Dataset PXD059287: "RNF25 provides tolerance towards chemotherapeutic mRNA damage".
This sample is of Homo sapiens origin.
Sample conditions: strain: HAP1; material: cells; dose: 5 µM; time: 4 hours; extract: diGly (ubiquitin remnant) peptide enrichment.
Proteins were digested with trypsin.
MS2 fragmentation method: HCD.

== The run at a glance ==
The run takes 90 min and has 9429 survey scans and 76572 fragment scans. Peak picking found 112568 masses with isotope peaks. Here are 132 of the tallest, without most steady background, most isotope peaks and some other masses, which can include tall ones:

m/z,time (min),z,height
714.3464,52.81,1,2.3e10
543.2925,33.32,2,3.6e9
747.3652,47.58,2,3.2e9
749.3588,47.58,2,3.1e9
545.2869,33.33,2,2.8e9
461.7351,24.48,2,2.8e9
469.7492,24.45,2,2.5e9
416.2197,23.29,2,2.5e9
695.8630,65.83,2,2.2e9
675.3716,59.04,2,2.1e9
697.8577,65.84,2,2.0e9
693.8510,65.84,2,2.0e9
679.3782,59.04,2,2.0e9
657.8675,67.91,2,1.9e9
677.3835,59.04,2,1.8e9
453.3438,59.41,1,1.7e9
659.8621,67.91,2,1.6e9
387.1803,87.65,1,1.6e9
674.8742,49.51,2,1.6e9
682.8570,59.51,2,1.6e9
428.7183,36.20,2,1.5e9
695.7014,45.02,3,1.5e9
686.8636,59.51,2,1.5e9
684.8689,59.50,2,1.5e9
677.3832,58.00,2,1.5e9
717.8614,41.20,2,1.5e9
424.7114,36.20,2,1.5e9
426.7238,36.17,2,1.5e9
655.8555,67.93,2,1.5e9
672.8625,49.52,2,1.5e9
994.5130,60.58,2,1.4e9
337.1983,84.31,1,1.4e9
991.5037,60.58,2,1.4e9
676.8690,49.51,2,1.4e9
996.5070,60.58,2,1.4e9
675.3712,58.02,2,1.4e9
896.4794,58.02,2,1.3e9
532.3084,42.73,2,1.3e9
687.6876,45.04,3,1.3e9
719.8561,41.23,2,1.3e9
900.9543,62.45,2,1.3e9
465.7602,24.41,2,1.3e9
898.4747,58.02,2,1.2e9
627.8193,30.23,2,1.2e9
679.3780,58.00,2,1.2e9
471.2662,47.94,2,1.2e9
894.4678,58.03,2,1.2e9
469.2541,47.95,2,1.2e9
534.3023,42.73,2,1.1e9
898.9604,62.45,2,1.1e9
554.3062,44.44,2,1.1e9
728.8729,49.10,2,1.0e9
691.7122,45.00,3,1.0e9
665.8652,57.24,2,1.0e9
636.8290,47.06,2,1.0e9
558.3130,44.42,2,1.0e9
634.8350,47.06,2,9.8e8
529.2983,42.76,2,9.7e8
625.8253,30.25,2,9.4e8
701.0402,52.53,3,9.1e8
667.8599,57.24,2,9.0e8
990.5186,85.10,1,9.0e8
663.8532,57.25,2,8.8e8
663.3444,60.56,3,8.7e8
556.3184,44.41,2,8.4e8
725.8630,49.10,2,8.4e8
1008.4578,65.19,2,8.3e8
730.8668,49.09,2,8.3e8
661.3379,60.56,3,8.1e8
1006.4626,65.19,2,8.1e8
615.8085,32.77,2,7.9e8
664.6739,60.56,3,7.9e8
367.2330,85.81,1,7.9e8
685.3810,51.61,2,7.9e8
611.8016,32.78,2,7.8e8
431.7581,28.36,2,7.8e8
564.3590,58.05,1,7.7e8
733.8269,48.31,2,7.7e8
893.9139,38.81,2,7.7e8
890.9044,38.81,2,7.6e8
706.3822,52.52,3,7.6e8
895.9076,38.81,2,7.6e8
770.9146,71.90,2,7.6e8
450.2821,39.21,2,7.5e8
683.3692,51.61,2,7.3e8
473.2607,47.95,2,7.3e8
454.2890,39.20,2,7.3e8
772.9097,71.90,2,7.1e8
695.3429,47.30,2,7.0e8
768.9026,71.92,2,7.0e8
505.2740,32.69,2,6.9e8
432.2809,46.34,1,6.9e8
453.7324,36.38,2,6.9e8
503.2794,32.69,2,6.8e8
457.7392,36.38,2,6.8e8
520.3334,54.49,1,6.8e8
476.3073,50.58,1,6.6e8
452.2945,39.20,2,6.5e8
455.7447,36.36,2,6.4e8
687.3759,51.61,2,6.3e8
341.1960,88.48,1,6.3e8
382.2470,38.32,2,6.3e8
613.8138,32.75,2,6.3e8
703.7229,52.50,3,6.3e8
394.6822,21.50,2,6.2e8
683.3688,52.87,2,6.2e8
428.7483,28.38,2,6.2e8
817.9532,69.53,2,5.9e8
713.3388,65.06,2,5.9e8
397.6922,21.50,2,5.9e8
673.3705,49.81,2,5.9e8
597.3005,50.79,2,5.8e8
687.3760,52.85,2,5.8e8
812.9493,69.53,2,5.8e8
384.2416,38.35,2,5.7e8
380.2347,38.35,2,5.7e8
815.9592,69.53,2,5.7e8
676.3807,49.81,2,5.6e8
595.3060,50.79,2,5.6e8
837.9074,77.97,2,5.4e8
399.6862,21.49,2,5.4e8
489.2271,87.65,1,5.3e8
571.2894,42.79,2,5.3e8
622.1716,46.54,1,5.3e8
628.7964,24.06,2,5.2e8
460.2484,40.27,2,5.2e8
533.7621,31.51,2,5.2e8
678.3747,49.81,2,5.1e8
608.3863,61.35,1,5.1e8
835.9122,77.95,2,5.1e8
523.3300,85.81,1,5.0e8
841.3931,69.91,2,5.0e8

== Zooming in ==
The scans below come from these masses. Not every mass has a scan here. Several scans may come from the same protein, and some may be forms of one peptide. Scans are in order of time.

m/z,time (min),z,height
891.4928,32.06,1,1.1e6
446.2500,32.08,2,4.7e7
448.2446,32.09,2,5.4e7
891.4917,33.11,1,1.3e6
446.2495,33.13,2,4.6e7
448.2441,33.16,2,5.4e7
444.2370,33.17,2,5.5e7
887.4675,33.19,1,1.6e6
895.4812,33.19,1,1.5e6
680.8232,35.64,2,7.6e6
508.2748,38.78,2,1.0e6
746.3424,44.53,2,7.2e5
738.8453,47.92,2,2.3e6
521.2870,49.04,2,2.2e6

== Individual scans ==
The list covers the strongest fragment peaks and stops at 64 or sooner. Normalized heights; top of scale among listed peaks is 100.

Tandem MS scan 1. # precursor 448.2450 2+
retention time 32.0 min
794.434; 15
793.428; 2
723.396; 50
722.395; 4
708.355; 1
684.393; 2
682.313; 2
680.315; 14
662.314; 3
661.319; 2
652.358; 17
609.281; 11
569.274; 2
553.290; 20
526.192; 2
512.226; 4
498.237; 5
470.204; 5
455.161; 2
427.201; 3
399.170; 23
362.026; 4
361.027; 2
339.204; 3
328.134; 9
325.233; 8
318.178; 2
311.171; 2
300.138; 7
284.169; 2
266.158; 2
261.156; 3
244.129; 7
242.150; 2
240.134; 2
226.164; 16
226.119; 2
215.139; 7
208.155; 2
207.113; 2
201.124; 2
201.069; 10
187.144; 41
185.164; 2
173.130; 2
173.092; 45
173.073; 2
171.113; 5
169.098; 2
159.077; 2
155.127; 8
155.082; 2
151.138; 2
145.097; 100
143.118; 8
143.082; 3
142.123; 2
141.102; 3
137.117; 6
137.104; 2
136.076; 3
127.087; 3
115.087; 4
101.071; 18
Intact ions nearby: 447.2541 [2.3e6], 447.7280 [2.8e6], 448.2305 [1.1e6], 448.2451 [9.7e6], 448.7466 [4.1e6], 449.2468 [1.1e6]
What it could be: {"TAAVC[+125.0477]VAK[+8.0142]": 0.90}
Protein: AP-2 complex subunit beta (AP2B1, P63010) (or a close relative)
Fragment annotation:
ion	m/z
y1	155.13
y2	226.16
y3	325.23
y4	553.29
y5	652.36
y6	723.40
y7	794.43
b2	173.09
b3	244.13
y1-18	137.12
y2-18	208.16
b2-18	155.08
b3-18	226.12
a2	145.10
int AA-28	115.09
int AA	143.08
int AV-28	143.12
int AV	171.11
int AAV	242.15
int VC[+125.0477]-28	300.14
int VC[+125.0477]	328.13
int AVC[+125.0477]	399.17
int VC[+125.0477]V	427.20
int AAVC[+125.0477]	470.20
int AVC[+125.0477]V	498.24

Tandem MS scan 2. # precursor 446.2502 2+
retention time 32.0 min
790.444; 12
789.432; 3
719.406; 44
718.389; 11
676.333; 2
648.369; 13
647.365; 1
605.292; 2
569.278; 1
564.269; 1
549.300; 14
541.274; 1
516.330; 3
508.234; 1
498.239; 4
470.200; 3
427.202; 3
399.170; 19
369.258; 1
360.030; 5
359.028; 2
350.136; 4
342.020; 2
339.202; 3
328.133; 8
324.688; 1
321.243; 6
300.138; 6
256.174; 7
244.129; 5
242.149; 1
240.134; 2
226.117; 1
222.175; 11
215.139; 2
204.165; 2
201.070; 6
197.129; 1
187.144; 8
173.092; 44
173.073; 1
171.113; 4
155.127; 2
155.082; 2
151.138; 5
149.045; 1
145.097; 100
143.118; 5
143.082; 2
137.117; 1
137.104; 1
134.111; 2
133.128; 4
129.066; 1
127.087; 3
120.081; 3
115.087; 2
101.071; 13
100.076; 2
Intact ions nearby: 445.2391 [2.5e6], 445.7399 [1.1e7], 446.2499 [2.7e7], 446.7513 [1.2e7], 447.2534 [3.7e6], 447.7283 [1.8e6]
Compared with scan 1, the neutral mass is about 3.99 Da lighter. The peaks in common include scan 1's b2 and b3. Shifted by that mass: that scan's y1 to 151.14, y2 to 222.18, y3 to 321.24, y4 to 549.30, y5 to 648.37.
What it could be: {"TAAVC[+125.0477]VAK[+4.0251]": 0.90}
Protein: AP-2 complex subunit beta (AP2B1, P63010) (or a close relative)
Fragment annotation:
ion	m/z
y1	151.14
y2	222.18
y3	321.24
y4	549.30
y5	648.37
y5^2	324.69
y6	719.41
y7	790.44
b2	173.09
b3	244.13
y1-18	133.13
y1-17	134.11
y2-18	204.17
b2-18	155.08
b3-18	226.12
a2	145.10
int AA-28	115.09
int AA	143.08
int AV-28	143.12
int AV	171.11
int AAV	242.15
int VC[+125.0477]-28	300.14
int VC[+125.0477]	328.13
int AVC[+125.0477]	399.17
int VC[+125.0477]V	427.20
int AVC[+125.0477]V	498.24

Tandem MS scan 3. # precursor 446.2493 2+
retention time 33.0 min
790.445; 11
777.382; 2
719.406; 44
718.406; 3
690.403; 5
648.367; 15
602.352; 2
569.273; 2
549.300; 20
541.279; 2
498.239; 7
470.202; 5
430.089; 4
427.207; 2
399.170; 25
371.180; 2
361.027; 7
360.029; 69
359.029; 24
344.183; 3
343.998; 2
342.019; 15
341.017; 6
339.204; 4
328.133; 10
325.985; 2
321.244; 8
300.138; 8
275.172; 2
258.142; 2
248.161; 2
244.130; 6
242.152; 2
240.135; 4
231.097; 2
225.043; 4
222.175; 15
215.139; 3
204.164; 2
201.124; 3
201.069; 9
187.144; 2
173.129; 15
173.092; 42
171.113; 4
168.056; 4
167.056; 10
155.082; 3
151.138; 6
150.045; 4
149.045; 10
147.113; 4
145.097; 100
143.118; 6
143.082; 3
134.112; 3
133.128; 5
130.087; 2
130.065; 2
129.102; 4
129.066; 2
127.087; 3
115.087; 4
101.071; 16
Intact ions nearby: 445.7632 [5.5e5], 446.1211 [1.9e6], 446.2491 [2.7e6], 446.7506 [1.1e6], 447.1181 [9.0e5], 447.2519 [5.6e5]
Same precursor as scan 2. Shared peaks include scan 2's b3, y1, y2, y3, y4, y5, y6 and y7.
What it could be: {"TAAVC[+125.0477]VAK[+4.0251]": 0.90}
Protein: AP-2 complex subunit beta (AP2B1, P63010) (or a close relative)
Fragment annotation:
ion	m/z
y1	151.14
y2	222.18
y3	321.24
y4	549.30
y5	648.37
y6	719.41
y7	790.45
b2	173.09
b3	244.13
y1-18	133.13
y1-17	134.11
y2-18	204.16
b2-18	155.08
a2	145.10
int AA-28	115.09
int AA	143.08
int AV-28	143.12
int AV	171.11
int AAV	242.15
int VC[+125.0477]-28	300.14
int VC[+125.0477]	328.13
int AVC[+125.0477]	399.17
int AVC[+125.0477]V	498.24

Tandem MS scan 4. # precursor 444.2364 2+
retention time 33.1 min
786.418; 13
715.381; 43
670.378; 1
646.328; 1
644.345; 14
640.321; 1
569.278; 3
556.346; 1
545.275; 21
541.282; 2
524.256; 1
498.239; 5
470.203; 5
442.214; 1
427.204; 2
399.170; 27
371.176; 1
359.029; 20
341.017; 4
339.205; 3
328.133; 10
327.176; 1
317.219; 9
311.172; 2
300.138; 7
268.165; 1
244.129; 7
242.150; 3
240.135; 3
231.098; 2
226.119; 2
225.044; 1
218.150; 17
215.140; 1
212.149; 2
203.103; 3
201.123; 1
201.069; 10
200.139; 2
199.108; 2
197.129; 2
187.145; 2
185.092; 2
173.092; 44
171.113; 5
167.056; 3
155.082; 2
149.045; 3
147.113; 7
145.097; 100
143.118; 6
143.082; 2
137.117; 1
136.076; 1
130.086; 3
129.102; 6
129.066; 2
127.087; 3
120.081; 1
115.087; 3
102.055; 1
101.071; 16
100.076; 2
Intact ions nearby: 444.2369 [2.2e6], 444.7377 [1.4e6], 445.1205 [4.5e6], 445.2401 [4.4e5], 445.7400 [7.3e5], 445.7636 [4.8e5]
Compared with scan 3, the neutral mass is about 4.03 Da lighter. Shared peaks include scan 3's b2 and b3. Moved by the same mass: that scan's y1 to 147.11, y2 to 218.15, y3 to 317.22, y4 to 545.28, y5 to 644.35.
What it could be: {"TAAVC[+125.0477]VAK": 0.90}
Protein: AP-2 complex subunit beta (AP2B1, P63010) (or a close relative)
Fragment annotation:
ion	m/z
y1	147.11
y2	218.15
y3	317.22
y4	545.28
y5	644.35
y6	715.38
y7	786.42
b2	173.09
b3	244.13
y1-18	129.10
y1-17	130.09
y2-18	200.14
y2-17	201.12
b2-18	155.08
b3-18	226.12
a2	145.10
int AA-28	115.09
int AA	143.08
int AV-28	143.12
int AV	171.11
int AAV	242.15
int VC[+125.0477]-28	300.14
int VC[+125.0477]	328.13
int AVC[+125.0477]	399.17
int VC[+125.0477]V	427.20
int AVC[+125.0477]V	498.24

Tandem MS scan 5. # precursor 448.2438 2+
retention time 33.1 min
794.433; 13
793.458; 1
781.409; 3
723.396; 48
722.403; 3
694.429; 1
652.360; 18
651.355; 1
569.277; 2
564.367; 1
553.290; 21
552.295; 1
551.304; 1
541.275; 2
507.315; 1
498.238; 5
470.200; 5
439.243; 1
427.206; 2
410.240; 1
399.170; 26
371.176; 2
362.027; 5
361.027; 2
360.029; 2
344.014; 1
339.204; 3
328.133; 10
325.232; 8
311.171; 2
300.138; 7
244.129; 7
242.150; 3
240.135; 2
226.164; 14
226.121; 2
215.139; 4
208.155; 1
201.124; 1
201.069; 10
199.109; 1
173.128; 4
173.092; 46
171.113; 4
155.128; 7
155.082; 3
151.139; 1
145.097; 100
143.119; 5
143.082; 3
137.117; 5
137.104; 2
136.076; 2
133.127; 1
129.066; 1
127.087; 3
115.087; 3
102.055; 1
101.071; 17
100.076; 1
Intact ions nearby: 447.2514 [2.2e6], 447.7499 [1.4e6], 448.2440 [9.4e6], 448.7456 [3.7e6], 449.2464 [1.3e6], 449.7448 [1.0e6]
The same precursor as scan 1. The peaks in common include scan 1's b3, y1, y2, y3, y4, y5, y6 and y7.
What it could be: {"TAAVC[+125.0477]VAK[+8.0142]": 0.90}
Protein: AP-2 complex subunit beta (AP2B1, P63010) (or a close relative)
Fragment annotation:
ion	m/z
y1	155.13
y2	226.16
y3	325.23
y4	553.29
y5	652.36
y6	723.40
y7	794.43
b2	173.09
b3	244.13
y1-18	137.12
y2-18	208.16
b2-18	155.08
b3-18	226.12
a2	145.10
p-18^2	439.24
int AA-28	115.09
int AA	143.08
int AV-28	143.12
int AV	171.11
int AAV	242.15
int VC[+125.0477]-28	300.14
int VC[+125.0477]	328.13
int AVC[+125.0477]	399.17
int AVC[+125.0477]V	498.24

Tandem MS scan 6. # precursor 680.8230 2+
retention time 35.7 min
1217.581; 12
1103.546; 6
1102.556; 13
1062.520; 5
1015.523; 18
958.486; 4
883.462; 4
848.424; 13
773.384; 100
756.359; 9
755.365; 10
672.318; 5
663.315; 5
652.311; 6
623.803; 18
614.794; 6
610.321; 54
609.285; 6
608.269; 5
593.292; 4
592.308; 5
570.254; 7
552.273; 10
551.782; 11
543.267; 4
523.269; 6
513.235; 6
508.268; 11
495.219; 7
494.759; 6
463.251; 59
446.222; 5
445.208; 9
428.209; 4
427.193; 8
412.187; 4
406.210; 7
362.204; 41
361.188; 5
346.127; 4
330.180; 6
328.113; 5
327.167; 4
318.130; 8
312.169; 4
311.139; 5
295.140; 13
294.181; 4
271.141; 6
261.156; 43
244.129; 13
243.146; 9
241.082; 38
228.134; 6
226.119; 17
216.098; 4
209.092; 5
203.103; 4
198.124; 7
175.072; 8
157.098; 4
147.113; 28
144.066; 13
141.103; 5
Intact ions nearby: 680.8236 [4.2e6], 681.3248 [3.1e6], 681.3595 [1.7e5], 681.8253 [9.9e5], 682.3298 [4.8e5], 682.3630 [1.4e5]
What it could be: {"[Acetyl]-TDSK[GG]YFTTNK": 0.99}
Protein: AP-2 complex subunit beta (AP2B1, P63010)
Fragment annotation:
ion	m/z
y1	147.11
y2	261.16
y3	362.20
y4	463.25
y5	610.32
y6	773.38
y7	1015.52
y7^2	508.27
y8	1102.56
y8^2	551.78
y9	1217.58
b1	144.07
b3	346.13
y2-18	243.15
y2-17	244.13
y4-17	446.22
y5-18	592.31
y5-17	593.29
y6-17	756.36
y8-17^2	543.27
b2-18	241.08
b3-18	328.11
b4-18	570.25
a3	318.13
int TT	203.10
int TN	216.10
int YF	311.14
int SK[GG]-18	312.17
int SK[GG]	330.18
int K[GG]Y	406.21
int YFT	412.19
int DSK[GG]-18	427.19
int DSK[GG]	445.21
int YFTT	513.24
int DSK[GG]Y	608.27

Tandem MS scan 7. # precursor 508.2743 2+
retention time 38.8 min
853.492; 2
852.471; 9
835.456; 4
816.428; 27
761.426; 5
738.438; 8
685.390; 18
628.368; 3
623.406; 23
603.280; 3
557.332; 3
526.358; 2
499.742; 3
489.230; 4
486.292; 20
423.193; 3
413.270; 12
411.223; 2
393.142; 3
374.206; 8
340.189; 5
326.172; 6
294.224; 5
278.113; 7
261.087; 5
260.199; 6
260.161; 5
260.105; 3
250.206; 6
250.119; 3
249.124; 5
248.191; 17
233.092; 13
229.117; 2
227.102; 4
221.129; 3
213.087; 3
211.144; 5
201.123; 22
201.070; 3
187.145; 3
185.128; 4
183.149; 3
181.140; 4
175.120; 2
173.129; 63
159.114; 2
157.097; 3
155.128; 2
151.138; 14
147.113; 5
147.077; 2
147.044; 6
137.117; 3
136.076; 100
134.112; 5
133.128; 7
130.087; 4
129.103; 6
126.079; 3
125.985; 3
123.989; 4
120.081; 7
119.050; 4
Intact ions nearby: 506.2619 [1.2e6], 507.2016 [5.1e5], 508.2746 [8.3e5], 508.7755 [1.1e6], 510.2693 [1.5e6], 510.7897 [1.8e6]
What it could be: {"YNDPIYVK[Label:2H(4)]": 0.99}
Protein: AP-2 complex subunit beta (AP2B1, P63010) (or a close relative)
Fragment annotation:
ion	m/z
y1	151.14
y2	250.21
y3	413.27
y4	526.36
y5	623.41
y6	738.44
y7	852.47
b2	278.11
b3	393.14
b5	603.28
y1-18	133.13
y1-17	134.11
y7-17	835.46
b2-18	260.11
b2-17	261.09
a2	250.12
int DPI	326.17
int PIY	374.21
imm(Y)	136.08

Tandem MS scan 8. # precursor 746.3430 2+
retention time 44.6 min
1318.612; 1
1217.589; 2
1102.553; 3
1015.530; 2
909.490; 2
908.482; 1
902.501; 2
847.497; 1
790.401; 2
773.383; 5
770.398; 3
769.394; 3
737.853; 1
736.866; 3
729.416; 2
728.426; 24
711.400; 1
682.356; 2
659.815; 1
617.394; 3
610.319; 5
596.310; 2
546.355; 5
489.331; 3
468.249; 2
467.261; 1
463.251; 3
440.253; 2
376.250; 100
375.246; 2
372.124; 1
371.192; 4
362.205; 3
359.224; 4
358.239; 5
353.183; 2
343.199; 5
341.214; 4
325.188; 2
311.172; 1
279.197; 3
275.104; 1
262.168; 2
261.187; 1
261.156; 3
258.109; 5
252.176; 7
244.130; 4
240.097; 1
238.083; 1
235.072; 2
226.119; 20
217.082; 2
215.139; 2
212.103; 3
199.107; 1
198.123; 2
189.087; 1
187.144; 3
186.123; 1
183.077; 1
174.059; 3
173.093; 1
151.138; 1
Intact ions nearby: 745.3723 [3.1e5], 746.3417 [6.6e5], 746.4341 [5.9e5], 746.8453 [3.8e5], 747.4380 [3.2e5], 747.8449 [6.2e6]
Against scan 6, this peptide measures about 131.04 Da heavier. The peaks in common include that scan's y2, y3, y4, y5, y6, y7, y8 and y9. Shifted by that mass: scan 6's b1 to 275.10 (b2 here).
What it could be: {"[Acetyl]-MTDSK[GG]YFTTNK": 0.90}
Protein: AP-2 complex subunit beta (AP2B1, P63010)
Fragment annotation:
ion	m/z
y2	261.16
y3	362.21
y4	463.25
y5	610.32
y6	773.38
y7	1015.53
y8	1102.55
y9	1217.59
y10	1318.61
y10^2	659.82
b1	174.06
b2	275.10
y2-17	244.13
b3-18	372.12

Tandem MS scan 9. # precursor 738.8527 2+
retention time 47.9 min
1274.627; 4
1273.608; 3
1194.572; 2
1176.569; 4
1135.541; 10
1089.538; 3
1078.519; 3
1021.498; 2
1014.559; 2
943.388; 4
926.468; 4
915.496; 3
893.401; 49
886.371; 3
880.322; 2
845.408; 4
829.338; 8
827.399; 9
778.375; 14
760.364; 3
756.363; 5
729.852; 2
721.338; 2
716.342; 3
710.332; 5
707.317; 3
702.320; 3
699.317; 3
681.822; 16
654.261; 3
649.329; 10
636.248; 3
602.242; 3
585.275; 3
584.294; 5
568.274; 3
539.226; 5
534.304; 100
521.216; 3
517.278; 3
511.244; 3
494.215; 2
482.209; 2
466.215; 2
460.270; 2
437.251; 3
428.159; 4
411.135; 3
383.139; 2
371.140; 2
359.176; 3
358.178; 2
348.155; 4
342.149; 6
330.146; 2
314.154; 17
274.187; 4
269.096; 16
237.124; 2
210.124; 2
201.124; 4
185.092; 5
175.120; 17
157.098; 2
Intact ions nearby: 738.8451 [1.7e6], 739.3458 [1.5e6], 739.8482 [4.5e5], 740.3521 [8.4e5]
What it could be: {"C[+125.0477]LK[+114.0429]DEDPYVR": 0.90}
Protein: AP-2 complex subunit beta (AP2B1, P63010) (or a close relative)
Fragment annotation:
ion	m/z
y1	175.12
y2	274.19
y3	437.25
y4	534.30
y5	649.33
y6	778.38
y7	893.40
y8	1135.54
y8^2	568.27
b2	342.15
b3	584.29
b4	699.32
b6	943.39
y4-17	517.28
y6-18	760.36
a2	314.15
p-18^2	729.85
int K[+114.0429]DED	602.24

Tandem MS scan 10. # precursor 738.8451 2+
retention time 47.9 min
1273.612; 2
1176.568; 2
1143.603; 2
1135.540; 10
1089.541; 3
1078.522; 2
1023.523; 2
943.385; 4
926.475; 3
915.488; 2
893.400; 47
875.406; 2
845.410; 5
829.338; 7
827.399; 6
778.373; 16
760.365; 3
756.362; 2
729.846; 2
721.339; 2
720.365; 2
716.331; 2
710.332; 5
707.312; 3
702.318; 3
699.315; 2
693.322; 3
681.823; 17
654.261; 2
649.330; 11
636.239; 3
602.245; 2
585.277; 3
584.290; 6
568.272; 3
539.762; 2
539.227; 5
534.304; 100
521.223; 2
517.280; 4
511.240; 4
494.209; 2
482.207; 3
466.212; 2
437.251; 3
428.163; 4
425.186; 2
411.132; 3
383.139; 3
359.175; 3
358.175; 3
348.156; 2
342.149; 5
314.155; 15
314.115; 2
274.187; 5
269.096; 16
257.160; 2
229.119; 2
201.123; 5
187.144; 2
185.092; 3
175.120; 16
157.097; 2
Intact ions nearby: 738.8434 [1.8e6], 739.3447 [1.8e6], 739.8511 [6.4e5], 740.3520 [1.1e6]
The same precursor as scan 9 and at about the same time. Shared peaks include that scan's y2, y3, y4, y5, y6, y7, y8 and y8^2.
What it could be: {"C[+125.0477]LK[+114.0429]DEDPYVR": 0.90}
Protein: AP-2 complex subunit beta (AP2B1, P63010) (or a close relative)
Fragment annotation:
ion	m/z
y1	175.12
y2	274.19
y3	437.25
y4	534.30
y5	649.33
y6	778.37
y7	893.40
y8	1135.54
y8^2	568.27
b2	342.15
b3	584.29
b4	699.32
b6	943.39
y2-17	257.16
y4-17	517.28
y6-18	760.37
a2	314.16
int K[+114.0429]D	358.18
int K[+114.0429]DED	602.25

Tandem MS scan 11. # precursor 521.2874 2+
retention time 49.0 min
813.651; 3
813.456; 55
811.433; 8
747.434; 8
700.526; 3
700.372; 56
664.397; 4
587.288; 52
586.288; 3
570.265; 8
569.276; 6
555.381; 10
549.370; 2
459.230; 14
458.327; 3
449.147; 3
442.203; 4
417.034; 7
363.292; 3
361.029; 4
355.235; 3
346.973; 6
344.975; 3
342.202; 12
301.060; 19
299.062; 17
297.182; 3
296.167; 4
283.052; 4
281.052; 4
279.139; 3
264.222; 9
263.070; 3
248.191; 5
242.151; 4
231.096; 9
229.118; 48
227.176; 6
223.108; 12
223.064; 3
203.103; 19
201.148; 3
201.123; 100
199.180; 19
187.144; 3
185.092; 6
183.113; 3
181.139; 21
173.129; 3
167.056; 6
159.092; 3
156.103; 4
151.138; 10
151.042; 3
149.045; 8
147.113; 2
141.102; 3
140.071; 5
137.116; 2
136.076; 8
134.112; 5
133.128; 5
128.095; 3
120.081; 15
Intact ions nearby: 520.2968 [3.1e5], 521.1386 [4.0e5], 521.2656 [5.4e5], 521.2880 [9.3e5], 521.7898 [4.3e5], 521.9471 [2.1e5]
What it could be: {"DILIQYDR[Label:13C(6)]": 0.99}
Protein: Small ribosomal subunit protein uS9 (RPS16, P62249)
Fragment annotation:
ion	m/z
y1	181.14
y2	296.17
y3	459.23
y4	587.29
y5	700.37
y6	813.46
b2	229.12
b3	342.20
y2-17	279.14
y3-17	442.20
y4-18	569.28
y4-17	570.27
a2	201.12
int IL-28	199.18
int IL	227.18
int IQ	242.15
int LIQ	355.24
imm(Y)	136.08

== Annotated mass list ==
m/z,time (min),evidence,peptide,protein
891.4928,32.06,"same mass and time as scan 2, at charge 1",TAAVC[+125.0477]VAK[+4.0251],AP2B1 (or a close relative)
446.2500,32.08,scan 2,TAAVC[+125.0477]VAK[+4.0251],AP2B1 (or a close relative)
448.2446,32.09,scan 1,TAAVC[+125.0477]VAK[+8.0142],AP2B1 (or a close relative)
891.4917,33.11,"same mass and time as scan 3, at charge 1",TAAVC[+125.0477]VAK[+4.0251],AP2B1 (or a close relative)
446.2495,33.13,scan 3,TAAVC[+125.0477]VAK[+4.0251],AP2B1 (or a close relative)
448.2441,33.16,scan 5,TAAVC[+125.0477]VAK[+8.0142],AP2B1 (or a close relative)
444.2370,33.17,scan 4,TAAVC[+125.0477]VAK,AP2B1 (or a close relative)
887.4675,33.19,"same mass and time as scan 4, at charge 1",TAAVC[+125.0477]VAK,AP2B1 (or a close relative)
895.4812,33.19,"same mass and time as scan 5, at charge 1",TAAVC[+125.0477]VAK[+8.0142],AP2B1 (or a close relative)
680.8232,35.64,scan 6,[Acetyl]-TDSK[GG]YFTTNK,AP2B1
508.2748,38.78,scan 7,YNDPIYVK[Label:2H(4)],AP2B1 (or a close relative)
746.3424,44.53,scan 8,[Acetyl]-MTDSK[GG]YFTTNK,AP2B1
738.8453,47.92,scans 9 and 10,C[+125.0477]LK[+114.0429]DEDPYVR,AP2B1 (or a close relative)
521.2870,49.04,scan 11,DILIQYDR[Label:13C(6)],RPS16

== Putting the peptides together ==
- Scans 1, 2, 3, 4, 5, 6, 7, 8, 9 and 10: 5 peptides of AP-2 complex subunit beta (AP2B1, P63010). These scans cover residues 1-11, 129-138, 140-147 and 328-335 of its 937 residues. 3 of the peptides could also come from a close relative.